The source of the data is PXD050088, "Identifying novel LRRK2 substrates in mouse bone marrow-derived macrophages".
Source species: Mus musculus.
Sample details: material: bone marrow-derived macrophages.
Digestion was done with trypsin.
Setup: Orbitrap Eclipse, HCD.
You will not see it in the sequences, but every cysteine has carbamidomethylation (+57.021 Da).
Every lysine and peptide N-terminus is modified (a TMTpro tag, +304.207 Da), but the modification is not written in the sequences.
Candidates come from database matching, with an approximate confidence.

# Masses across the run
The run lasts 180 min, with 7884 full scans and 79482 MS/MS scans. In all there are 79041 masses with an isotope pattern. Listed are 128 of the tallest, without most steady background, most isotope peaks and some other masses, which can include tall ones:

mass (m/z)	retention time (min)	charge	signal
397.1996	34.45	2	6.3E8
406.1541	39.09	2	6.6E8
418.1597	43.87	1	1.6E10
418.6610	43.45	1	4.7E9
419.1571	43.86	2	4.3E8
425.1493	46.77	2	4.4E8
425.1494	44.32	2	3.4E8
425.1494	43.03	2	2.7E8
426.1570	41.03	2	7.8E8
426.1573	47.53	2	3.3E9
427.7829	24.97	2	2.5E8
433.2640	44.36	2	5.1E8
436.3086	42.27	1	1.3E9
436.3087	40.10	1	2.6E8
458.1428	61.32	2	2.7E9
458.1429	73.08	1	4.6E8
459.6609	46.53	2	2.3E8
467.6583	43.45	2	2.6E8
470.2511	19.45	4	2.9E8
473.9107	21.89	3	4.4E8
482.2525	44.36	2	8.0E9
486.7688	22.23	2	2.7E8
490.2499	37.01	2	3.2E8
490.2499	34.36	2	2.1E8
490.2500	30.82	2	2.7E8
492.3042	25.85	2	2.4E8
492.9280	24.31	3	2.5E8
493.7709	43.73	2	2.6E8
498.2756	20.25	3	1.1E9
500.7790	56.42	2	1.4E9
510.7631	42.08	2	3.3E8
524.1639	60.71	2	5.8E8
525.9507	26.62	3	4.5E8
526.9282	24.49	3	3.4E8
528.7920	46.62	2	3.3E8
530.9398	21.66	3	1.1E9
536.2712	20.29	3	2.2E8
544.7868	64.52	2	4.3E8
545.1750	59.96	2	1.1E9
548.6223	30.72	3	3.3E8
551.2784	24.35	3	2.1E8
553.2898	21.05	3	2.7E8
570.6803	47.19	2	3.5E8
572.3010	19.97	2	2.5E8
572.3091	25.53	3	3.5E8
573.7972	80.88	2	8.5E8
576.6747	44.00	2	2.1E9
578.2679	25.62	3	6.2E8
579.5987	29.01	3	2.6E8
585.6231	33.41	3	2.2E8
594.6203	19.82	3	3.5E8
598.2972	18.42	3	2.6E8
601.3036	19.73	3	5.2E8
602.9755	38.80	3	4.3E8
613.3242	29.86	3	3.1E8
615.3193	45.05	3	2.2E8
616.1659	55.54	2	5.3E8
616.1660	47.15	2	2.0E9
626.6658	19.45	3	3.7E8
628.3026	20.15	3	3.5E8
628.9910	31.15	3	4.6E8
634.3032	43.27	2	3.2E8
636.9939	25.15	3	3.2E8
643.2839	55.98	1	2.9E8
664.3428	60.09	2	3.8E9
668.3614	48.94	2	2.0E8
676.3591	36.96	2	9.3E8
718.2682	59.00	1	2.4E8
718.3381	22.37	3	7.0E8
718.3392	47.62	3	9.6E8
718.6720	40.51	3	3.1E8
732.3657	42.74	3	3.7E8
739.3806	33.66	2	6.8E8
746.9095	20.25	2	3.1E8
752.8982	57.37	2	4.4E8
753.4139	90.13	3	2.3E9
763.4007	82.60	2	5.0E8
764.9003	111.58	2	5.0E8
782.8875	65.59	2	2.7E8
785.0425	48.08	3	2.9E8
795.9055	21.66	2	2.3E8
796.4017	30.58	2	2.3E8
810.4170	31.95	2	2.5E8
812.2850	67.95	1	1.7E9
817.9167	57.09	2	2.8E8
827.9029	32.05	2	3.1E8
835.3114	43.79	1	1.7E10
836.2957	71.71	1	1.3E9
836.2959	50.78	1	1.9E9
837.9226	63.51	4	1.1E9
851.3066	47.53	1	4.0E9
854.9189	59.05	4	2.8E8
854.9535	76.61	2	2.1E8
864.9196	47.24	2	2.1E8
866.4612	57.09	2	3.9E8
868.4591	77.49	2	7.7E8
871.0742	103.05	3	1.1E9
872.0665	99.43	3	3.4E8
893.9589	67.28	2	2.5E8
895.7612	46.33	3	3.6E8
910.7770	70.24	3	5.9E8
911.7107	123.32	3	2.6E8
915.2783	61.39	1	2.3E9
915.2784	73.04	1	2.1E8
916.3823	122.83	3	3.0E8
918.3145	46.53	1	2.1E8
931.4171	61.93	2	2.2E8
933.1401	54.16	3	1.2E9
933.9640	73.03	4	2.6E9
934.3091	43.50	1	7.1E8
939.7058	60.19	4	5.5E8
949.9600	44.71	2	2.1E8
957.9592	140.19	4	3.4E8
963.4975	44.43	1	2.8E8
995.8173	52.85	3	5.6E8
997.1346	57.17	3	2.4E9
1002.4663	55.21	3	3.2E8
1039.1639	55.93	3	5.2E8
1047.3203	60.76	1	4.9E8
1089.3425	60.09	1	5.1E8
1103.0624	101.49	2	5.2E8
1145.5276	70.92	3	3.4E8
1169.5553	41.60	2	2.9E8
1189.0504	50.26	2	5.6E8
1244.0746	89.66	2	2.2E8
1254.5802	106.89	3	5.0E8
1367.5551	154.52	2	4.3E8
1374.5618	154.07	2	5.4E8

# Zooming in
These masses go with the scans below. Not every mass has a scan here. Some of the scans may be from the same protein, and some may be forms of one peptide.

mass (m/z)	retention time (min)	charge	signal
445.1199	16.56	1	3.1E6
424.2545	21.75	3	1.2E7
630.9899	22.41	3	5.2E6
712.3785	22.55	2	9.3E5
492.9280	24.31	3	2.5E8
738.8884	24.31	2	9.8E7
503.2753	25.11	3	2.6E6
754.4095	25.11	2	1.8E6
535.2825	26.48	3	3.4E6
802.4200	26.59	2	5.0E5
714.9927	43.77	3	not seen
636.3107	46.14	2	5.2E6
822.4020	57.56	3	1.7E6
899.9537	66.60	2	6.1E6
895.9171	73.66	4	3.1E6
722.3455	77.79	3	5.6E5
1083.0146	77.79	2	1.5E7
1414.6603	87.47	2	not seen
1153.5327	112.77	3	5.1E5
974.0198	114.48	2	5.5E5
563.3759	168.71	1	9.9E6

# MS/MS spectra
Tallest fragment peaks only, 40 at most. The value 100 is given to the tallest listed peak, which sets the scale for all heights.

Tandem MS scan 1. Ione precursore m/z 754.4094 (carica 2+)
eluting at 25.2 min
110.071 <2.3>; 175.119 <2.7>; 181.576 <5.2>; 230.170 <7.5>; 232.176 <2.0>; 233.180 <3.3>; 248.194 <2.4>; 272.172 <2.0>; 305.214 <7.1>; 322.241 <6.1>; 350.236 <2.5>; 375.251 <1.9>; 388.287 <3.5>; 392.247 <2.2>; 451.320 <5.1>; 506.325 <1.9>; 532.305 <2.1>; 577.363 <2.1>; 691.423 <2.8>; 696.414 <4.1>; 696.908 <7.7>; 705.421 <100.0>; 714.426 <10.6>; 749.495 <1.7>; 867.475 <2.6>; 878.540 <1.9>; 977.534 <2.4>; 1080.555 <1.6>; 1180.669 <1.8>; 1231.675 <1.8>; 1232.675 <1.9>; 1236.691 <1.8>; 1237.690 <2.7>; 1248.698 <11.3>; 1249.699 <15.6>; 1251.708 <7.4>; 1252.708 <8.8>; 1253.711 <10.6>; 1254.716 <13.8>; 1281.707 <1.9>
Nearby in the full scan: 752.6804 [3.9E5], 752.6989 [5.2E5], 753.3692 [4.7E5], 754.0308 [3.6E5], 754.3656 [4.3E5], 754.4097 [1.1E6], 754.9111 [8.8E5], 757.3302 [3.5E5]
ID: SAS[+79.9663]ERAAK 0.95
Ions assigned: 305.214 whole tag, 375.251 y(4)(2+), 392.247 b(1), 451.320 y(1), 532.305 b(3)-H3PO4, 705.421 precursor-H3PO4(2+), 749.495 y(4), 878.540 y(5)

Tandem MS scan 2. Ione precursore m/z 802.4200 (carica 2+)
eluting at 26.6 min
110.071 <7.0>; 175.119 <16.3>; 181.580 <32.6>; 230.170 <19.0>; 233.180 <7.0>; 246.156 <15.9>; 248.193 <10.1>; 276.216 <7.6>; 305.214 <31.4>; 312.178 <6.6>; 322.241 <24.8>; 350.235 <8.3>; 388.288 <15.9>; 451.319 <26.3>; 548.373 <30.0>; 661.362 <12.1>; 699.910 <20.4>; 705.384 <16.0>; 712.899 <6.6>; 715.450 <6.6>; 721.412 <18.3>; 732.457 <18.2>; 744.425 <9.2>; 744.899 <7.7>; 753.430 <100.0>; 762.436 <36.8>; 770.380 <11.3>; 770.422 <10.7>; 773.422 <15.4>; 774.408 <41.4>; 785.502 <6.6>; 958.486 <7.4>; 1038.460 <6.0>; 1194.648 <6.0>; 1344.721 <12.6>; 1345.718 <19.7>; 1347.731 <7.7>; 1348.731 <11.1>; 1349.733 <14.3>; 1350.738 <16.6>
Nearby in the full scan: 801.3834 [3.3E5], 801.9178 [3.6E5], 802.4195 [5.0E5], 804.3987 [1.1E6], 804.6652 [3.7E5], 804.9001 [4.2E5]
ID: ERDS[+79.9663]PSPK 0.98
Ions assigned: 305.214 whole tag, 451.319 y(1), 548.373 y(2), 705.384 b(3), 732.457 y(4), 753.430 precursor-H3PO4(2+), 774.408 b(4)-H3PO4, 958.486 b(6)-H3PO4, 1038.460 b(6)-H2O

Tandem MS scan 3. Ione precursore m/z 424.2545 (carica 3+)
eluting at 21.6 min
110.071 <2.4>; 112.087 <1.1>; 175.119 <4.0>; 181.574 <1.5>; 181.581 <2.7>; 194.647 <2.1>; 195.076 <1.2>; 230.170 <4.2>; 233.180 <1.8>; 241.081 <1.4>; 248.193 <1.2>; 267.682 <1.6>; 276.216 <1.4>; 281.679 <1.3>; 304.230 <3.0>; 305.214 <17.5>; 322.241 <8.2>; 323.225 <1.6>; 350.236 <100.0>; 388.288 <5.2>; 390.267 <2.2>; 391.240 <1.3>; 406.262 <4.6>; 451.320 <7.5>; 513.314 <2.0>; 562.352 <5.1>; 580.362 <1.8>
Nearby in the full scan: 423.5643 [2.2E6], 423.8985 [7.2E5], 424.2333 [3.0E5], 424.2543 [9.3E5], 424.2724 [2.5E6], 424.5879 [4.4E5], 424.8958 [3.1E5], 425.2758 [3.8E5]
ID: not identified

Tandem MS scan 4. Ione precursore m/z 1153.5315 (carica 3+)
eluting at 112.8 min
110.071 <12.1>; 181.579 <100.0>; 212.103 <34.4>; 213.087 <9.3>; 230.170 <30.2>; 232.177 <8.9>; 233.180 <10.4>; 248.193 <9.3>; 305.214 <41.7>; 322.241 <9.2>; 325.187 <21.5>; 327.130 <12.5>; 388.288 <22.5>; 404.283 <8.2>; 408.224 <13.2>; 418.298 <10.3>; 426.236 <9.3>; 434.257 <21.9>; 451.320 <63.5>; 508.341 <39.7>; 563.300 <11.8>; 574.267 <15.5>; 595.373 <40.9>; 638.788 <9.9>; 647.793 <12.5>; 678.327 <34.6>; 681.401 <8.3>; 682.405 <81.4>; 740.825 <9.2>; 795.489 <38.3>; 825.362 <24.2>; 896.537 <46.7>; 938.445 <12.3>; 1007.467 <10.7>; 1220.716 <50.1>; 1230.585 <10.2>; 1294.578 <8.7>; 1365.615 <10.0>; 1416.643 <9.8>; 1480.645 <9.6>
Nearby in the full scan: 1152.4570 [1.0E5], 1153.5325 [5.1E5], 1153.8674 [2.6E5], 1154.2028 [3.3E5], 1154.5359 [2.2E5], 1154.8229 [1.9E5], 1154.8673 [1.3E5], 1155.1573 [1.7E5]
ID: EEDM[+15.9949]LS[+79.9663]GTEADAGCGLSDPNLTLSSGK 0.70; else EEDM[+15.9949]LSGT[+79.9663]EADAGCGLSDPNLTLSSGK 0.30
Ions assigned (first sequence): 212.103 PN internal, 213.087 DP internal, 305.214 whole tag, 325.187 PNL internal, 327.130 DPN internal, 426.236 PNLT internal, 434.257 b(1), 451.320 y(1), 508.341 y(2), 563.300 b(2), 595.373 y(3), 678.327 b(3), 682.405 y(4), 795.489 y(5), 825.362 b(4), 896.537 y(6), 938.445 b(5), 1007.467 b(6)-H3PO4, 1220.716 y(9), 1294.578 b(9)-H3PO4, 1365.615 b(10)-H3PO4, 1480.645 b(11)-H3PO4

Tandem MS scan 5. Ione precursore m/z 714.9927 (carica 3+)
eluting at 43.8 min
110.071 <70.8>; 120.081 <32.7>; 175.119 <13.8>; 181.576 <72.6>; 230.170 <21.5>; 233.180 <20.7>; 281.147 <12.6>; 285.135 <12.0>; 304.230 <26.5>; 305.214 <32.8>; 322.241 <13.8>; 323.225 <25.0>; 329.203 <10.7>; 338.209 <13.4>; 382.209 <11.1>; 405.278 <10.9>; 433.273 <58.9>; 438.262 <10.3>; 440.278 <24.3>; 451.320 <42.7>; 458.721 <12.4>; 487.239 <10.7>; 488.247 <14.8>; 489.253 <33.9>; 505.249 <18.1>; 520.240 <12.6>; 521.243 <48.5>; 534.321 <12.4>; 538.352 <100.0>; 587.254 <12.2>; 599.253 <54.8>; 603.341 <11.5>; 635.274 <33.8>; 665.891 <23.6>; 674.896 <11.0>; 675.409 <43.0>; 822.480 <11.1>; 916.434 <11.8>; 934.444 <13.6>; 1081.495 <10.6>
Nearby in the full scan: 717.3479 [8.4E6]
ID: QTS[+79.9663]TDDECFHSK 0.80; else QTST[+79.9663]DDECFHSK 0.15
Ions assigned (first sequence): 110.071 immonium H, 120.081 immonium F, 285.135 FH internal, 305.214 whole tag, 329.203 y(3)-H2O(2+), 338.209 y(3)(2+), 405.278 a(1), 433.273 b(1), 451.320 y(1), 534.321 b(2), 538.352 y(2), 603.341 b(3)-H3PO4, 675.409 y(3), 822.480 y(4), 934.444 b(6)-H3PO4

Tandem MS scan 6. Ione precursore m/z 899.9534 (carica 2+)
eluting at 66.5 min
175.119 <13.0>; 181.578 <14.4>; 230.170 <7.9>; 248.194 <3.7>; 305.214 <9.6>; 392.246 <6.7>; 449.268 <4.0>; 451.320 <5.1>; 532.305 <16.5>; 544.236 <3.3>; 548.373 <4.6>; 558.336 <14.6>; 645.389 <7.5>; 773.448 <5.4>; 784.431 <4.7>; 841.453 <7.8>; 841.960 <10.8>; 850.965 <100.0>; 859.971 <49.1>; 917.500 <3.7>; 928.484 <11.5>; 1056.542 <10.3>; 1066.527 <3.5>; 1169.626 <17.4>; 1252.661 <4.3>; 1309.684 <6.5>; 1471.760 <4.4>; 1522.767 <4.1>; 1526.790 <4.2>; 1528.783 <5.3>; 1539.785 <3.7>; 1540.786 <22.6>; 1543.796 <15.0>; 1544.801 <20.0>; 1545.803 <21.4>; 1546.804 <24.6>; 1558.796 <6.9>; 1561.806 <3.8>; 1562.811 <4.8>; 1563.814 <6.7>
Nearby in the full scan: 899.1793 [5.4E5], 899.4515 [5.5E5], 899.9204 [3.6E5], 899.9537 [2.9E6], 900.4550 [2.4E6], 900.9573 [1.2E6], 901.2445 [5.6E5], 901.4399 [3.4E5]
ID: SGT[+79.9663]IQSGPEGNLVR 0.99
Ions assigned: 175.119 y(1), 305.214 whole tag, 392.246 b(1), 449.268 b(2), 532.305 b(3)-H3PO4, 558.336 y(5), 645.389 b(4)-H3PO4, 773.448 b(5)-H3PO4, 784.431 y(7), 841.453 y(8), 850.965 precursor-H3PO4(2+), 917.500 b(7)-H3PO4, 928.484 y(9), 1056.542 y(10), 1169.626 y(11), 1252.661 y(12)-H3PO4, 1309.684 y(13)-H3PO4

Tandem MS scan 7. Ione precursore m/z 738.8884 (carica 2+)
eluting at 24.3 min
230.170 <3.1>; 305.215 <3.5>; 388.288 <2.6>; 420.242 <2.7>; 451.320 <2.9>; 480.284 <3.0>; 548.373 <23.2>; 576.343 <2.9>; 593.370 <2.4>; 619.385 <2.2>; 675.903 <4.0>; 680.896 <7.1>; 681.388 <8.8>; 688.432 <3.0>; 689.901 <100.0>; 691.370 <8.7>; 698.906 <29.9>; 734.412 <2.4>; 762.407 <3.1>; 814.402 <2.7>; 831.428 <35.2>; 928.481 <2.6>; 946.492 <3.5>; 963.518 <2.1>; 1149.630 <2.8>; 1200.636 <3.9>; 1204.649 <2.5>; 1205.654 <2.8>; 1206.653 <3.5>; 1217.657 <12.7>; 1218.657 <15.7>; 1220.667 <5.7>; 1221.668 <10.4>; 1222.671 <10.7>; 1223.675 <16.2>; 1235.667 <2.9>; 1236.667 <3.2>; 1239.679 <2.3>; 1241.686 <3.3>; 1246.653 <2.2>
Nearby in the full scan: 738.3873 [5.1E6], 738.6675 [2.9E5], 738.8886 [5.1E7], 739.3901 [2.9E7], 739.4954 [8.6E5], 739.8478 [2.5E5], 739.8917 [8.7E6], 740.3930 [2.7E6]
ID: DRDAS[+79.9663]PK 0.99
Ions assigned: 305.215 whole tag, 420.242 b(1), 451.320 y(1), 480.284 y(6)-H3PO4(2+), 548.373 y(2), 576.343 b(2), 688.432 y(4)-H3PO4, 689.901 precursor-H3PO4(2+), 691.370 b(3), 734.412 a(4), 762.407 b(4), 831.428 b(5)-H3PO4, 928.481 b(6)-H3PO4

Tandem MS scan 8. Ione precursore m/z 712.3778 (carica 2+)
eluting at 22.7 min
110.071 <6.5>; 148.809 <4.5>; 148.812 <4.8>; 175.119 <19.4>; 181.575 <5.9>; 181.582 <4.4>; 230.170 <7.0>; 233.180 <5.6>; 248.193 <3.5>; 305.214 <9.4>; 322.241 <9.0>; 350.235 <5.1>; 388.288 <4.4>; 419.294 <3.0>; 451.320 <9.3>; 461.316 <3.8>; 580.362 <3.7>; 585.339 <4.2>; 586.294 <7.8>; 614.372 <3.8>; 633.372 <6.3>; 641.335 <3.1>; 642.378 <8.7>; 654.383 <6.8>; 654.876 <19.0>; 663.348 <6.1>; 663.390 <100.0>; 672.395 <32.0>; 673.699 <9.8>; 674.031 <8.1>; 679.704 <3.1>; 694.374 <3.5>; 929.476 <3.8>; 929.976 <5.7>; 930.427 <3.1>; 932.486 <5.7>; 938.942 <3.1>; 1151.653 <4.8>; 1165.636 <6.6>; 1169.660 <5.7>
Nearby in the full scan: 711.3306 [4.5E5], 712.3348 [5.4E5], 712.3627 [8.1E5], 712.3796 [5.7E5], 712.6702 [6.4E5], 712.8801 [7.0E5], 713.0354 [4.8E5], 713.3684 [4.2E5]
ID: RQS[+79.9663]VSGLHR 0.50; else RQSVS[+79.9663]GLHR 0.40
Ions assigned (first sequence): 110.071 immonium H, 175.119 y(1), 305.214 whole tag, 461.316 b(1), 663.390 precursor-H3PO4(2+), 1151.653 b(8)-H3PO4

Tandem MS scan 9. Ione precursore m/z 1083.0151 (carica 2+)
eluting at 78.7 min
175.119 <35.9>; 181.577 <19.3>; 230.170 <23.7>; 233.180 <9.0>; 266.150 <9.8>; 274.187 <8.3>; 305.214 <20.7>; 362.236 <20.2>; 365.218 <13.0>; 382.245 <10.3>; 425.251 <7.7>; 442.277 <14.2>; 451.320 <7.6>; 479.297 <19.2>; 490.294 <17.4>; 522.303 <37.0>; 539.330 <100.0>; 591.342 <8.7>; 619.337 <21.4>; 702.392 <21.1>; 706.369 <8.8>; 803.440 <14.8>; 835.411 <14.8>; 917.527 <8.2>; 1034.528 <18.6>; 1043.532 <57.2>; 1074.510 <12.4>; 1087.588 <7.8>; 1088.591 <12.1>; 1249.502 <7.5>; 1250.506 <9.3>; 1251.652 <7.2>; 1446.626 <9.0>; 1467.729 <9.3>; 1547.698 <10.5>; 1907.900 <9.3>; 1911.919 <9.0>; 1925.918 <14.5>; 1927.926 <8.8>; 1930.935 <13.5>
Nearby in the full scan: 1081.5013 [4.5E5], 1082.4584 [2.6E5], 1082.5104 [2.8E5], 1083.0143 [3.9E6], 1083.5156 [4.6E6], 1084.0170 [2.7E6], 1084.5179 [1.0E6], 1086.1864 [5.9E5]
ID: GQESEY[+79.9663]GNITYPPAVR 0.99
Ions assigned: 175.119 y(1), 266.150 PPA internal, 274.187 y(2), 305.214 whole tag, 362.236 b(1), 365.218 PPAV internal, 425.251 y(4)-NH3, 442.277 y(4), 490.294 b(2), 522.303 y(5)-NH3, 539.330 y(5), 591.342 a(3), 619.337 b(3), 702.392 y(6), 706.369 b(4), 803.440 y(7), 835.411 b(5), 1074.510 precursor-NH3(2+), 1087.588 y(10), 1249.502 b(8), 1250.506 b(8) 13C

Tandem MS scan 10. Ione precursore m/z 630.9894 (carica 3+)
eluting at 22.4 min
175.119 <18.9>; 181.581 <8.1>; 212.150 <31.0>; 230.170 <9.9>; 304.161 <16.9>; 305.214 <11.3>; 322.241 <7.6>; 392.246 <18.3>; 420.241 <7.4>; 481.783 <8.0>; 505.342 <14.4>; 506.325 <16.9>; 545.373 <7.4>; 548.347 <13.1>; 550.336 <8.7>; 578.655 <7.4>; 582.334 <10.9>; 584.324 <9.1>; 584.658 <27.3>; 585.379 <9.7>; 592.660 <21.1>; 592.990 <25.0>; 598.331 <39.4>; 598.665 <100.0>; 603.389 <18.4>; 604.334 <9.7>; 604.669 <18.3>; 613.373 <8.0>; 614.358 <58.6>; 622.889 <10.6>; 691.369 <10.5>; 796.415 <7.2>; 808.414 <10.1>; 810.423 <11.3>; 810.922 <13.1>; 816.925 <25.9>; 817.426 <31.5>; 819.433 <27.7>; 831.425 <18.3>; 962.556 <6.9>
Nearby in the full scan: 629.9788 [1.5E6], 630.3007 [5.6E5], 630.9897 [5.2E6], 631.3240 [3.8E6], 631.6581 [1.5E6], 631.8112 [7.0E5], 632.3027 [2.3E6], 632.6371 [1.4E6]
Compared with scan 7, the neutral mass is about 414.18 Da heavier. Shared peaks include scan 7's b(1) and b(3). Shifted by that mass: scan 7's y(2) to 962.556 (y(5) here).
ID: DRDAS[+79.9663]PKEER 0.99
Ions assigned: 175.119 y(1), 304.161 y(2), 305.214 whole tag, 392.246 a(1), 420.241 b(1), 481.783 y(5)(2+), 548.347 a(2), 598.331 precursor-H3PO4(3+), 691.369 b(3), 831.425 b(5)-H3PO4, 962.556 y(5)

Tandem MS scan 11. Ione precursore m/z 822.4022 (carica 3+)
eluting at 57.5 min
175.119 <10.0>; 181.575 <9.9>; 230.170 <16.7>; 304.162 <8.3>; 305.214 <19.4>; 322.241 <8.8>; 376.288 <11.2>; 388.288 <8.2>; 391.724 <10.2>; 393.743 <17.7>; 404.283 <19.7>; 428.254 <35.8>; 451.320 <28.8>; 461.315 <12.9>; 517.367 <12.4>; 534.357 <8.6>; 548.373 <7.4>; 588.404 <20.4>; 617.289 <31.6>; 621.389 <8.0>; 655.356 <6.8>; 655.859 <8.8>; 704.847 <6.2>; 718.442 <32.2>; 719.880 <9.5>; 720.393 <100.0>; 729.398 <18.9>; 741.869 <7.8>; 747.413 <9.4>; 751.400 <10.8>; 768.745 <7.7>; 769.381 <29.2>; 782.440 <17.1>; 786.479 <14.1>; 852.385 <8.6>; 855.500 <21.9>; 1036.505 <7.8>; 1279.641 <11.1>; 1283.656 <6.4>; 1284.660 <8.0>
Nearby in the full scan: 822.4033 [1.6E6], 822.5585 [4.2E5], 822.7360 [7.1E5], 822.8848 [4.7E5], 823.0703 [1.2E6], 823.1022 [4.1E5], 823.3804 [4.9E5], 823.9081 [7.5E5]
ID: RPLDS[+79.9663]PEVEEM[+15.9949]PSM[+15.9949]K 0.99
Ions assigned: 305.214 whole tag, 391.724 y(4)(2+), 393.743 b(4)(2+), 428.254 b(5)-H3PO4(2+), 451.320 y(1), 461.315 b(1), 534.357 y(2)-CH4SO, 621.389 y(3)-CH4SO, 655.356 b(9)-H3PO4(2+), 655.859 b(9)-H3PO4(2+) 13C, 718.442 y(4)-CH4SO, 719.880 b(10)-H3PO4(2+), 782.440 y(4), 786.479 b(4), 855.500 b(5)-H3PO4

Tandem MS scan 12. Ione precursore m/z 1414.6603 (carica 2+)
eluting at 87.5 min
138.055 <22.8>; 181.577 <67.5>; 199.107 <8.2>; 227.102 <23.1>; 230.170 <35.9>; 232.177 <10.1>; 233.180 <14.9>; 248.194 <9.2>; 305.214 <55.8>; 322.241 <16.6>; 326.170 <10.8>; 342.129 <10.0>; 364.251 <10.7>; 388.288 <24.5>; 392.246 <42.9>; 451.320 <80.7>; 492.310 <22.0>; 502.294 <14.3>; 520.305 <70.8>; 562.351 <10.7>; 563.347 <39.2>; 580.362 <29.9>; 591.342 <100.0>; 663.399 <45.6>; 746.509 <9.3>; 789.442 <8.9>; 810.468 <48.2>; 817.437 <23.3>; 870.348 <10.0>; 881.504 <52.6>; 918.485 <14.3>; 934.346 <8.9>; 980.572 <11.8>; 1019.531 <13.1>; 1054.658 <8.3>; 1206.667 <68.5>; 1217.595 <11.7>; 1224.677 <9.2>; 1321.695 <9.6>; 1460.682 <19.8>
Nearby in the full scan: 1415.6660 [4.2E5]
ID: SQAPETTM[+15.9949]DQDPEVAFT[+79.9663]EK 0.99
Ions assigned: 199.107 PE-CO internal, 227.102 PE internal, 305.214 whole tag, 326.170 PEV internal, 342.129 DPE internal, 364.251 a(1), 392.246 b(1), 451.320 y(1), 492.310 a(2), 502.294 b(2)-H2O, 520.305 b(2), 562.351 y(2)-H2O, 563.347 a(3), 580.362 y(2), 591.342 b(3), 663.399 y(3)-H3PO4, 789.442 a(5), 810.468 y(4)-H3PO4, 817.437 b(5), 881.504 y(5)-H3PO4, 918.485 b(6), 980.572 y(6)-H3PO4, 1019.531 b(7), 1206.667 y(8)-H3PO4, 1217.595 b(9)-CH4SO, 1321.695 y(9)-H3PO4, 1460.682 b(11)-CH4SO

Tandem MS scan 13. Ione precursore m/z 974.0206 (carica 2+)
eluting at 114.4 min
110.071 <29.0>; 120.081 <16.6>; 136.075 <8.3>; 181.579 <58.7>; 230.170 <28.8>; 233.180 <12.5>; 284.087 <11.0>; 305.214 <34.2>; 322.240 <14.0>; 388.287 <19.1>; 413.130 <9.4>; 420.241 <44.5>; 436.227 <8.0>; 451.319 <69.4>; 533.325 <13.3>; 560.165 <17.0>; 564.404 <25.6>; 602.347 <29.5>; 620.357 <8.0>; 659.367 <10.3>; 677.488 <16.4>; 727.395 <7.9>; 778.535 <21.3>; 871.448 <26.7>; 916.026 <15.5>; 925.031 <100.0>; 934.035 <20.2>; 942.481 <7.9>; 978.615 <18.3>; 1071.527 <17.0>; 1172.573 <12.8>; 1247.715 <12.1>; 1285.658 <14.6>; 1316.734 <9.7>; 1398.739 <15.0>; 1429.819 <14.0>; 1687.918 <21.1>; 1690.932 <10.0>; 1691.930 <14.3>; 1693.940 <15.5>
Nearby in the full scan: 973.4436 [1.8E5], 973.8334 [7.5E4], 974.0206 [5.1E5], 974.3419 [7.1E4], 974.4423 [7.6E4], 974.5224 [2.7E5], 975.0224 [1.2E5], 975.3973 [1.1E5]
ID: DLS[+79.9663]GPDAETLLK 0.99
Ions assigned: 305.214 whole tag, 420.241 b(1), 451.319 y(1), 533.325 b(2), 564.404 y(2), 602.347 b(3)-H3PO4, 659.367 b(4)-H3PO4, 677.488 y(3), 778.535 y(4), 871.448 b(6)-H3PO4, 925.031 precursor-H3PO4(2+), 942.481 b(7)-H3PO4, 978.615 y(6), 1071.527 b(8)-H3PO4, 1172.573 b(9)-H3PO4, 1247.715 y(9), 1285.658 b(10)-H3PO4, 1316.734 y(10)-H3PO4, 1398.739 b(11)-H3PO4, 1429.819 y(11)-H3PO4

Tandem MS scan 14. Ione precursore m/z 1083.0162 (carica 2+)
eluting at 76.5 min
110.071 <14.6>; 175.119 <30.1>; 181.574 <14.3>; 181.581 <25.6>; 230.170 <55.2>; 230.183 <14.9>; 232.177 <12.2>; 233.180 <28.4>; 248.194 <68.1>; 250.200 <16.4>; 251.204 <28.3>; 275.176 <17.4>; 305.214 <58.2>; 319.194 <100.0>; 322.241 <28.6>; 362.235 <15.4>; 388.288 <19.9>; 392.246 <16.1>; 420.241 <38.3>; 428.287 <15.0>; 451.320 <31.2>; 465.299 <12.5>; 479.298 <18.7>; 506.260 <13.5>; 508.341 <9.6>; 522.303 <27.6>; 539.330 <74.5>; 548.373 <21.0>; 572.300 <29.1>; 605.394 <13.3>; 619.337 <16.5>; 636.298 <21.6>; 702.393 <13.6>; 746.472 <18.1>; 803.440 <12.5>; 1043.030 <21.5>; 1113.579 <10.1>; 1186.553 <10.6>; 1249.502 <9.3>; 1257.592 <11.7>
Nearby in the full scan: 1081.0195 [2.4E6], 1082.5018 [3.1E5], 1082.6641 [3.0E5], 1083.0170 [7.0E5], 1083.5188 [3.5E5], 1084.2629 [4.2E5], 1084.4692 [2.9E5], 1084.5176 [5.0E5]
Same precursor as scan 9, but 2 min earlier. A modification may sit on another residue here, which would move the fragments between the two sites. Recurring here: that scan's b(1), b(3), b(8), y(1), y(5), y(6) and y(7).
ID: GQES[+79.9663]EYGNITYPPAVR 0.55; else GQESEY[+79.9663]GNITYPPAVR 0.35
Ions assigned (first sequence): 175.119 y(1), 305.214 whole tag, 362.235 b(1), 522.303 y(5)-NH3, 539.330 y(5), 619.337 b(3), 702.393 y(6), 803.440 y(7), 1249.502 b(8)

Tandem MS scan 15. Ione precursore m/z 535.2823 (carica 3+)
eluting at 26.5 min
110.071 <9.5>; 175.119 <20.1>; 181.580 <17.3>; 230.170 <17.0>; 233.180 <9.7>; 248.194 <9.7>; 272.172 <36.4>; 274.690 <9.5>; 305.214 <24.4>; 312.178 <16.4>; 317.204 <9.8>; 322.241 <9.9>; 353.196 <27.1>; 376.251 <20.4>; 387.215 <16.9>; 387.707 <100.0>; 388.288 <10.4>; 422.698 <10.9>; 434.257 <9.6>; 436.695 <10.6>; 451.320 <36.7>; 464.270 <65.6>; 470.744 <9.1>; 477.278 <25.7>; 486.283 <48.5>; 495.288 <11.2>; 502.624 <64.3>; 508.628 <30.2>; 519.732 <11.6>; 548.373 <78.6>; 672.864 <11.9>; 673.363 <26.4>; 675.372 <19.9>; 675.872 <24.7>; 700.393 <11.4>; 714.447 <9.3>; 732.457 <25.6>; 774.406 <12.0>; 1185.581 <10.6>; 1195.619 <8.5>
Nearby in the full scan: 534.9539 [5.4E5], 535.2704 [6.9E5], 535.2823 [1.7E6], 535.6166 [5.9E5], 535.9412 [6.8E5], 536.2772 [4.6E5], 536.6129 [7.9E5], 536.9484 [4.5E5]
Same neutral mass as scan 2, in a different charge state and at about the same time. Recurring here: scan 2's y(1), y(2) and y(4).
ID: ERDS[+79.9663]PSPK 0.99
Ions assigned: 274.690 y(2)(2+), 305.214 whole tag, 353.196 b(3)(2+), 387.707 b(4)-H3PO4(2+), 434.257 b(1), 436.695 b(4)(2+), 451.320 y(1), 502.624 precursor-H3PO4(3+), 519.732 b(6)-H2O(2+), 548.373 y(2), 714.447 y(4)-H2O, 732.457 y(4), 774.406 b(4)-H3PO4

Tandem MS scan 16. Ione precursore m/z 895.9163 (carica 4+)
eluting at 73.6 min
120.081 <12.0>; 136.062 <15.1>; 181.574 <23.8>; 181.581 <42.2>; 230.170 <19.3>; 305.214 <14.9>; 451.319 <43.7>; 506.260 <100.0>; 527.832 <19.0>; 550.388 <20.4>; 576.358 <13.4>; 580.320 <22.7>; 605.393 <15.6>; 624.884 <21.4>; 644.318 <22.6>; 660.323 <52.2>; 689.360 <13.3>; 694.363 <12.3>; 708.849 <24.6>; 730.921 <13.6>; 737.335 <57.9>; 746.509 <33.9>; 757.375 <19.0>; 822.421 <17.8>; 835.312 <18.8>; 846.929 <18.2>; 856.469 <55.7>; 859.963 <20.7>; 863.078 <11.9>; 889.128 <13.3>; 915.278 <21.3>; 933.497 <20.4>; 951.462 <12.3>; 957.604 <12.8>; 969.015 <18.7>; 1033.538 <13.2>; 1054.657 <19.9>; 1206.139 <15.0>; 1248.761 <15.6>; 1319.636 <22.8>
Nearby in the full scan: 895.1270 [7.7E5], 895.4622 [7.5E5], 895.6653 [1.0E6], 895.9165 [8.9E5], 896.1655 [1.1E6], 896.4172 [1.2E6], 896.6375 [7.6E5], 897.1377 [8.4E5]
ID: RPKPEEDEEFAEFS[+79.9663]GEEGANPAM[+15.9949]GPR 0.60
Ions assigned: 120.081 immonium F, 305.214 whole tag, 580.320 y(6)-CH4SO, 644.318 y(6), 689.360 b(12)(3+), 694.363 y(7)-CH4SO, 730.921 b(7)(2+), 822.421 y(9)-CH4SO, 859.963 b(9)(2+), 933.497 b(10)(2+), 951.462 y(10)-CH4SO, 969.015 b(11)(2+), 1033.538 b(12)(2+)

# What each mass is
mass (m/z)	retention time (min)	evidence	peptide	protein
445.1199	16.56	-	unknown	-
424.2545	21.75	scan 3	unknown	-
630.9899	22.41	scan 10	DRDAS[+79.9663]PKEER	Ddx23
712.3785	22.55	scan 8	RQS[+79.9663]VSGLHR (site uncertain)	Lrrc47
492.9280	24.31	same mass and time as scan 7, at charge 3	DRDAS[+79.9663]PK	Ddx23
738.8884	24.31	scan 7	DRDAS[+79.9663]PK	Ddx23
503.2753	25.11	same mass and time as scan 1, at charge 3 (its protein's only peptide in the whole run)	SAS[+79.9663]ERAAK	Spata2 (rests on one peptide)
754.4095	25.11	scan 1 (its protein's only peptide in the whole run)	SAS[+79.9663]ERAAK	Spata2 (rests on one peptide)
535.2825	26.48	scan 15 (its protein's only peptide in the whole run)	ERDS[+79.9663]PSPK	Cwc25 (rests on one peptide)
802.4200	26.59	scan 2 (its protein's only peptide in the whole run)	ERDS[+79.9663]PSPK	Cwc25 (rests on one peptide)
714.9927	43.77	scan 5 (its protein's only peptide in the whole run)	QTS[+79.9663]TDDECFHSK (site uncertain)	Cytip (rests on one peptide)
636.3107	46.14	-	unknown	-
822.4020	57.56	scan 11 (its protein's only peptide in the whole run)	RPLDS[+79.9663]PEVEEM[+15.9949]PSM[+15.9949]K	Taf3 (rests on one peptide)
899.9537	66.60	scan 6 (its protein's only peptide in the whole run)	SGT[+79.9663]IQSGPEGNLVR	Lrrc8c (rests on one peptide)
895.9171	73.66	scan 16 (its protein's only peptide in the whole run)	RPKPEEDEEFAEFS[+79.9663]GEEGANPAM[+15.9949]GPR (uncertain)	Kdm4c, if the peptide is right (rests on one peptide)
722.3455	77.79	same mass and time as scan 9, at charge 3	GQESEY[+79.9663]GNITYPPAVR	Ptpn6
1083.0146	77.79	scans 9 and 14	GQESEY[+79.9663]GNITYPPAVR	Ptpn6
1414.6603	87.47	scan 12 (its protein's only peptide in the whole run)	SQAPETTM[+15.9949]DQDPEVAFT[+79.9663]EK	Rrp12 (rests on one peptide)
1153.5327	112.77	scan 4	EEDM[+15.9949]LS[+79.9663]GTEADAGCGLSDPNLTLSSGK (site uncertain)	Lrrc47
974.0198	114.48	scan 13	DLS[+79.9663]GPDAETLLK	Ptpn6
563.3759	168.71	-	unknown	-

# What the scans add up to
- Scans 4 and 8: 2 peptides of Leucine-rich repeat-containing protein 47 (Lrrc47, Q505F5). These scans cover residues 428-436 and 514-540 of its 581 residues.
- Scans 7 and 10: 2 peptides of Probable ATP-dependent RNA helicase DDX23 (Ddx23, D3Z0M9). These scans cover residues 10-19 of its 819 residues.
- Scans 9, 13 and 14: 2 peptides of Tyrosine-protein phosphatase non-receptor type 6 (Ptpn6, P29351). These scans cover residues 8-19 and 531-546 of its 595 residues.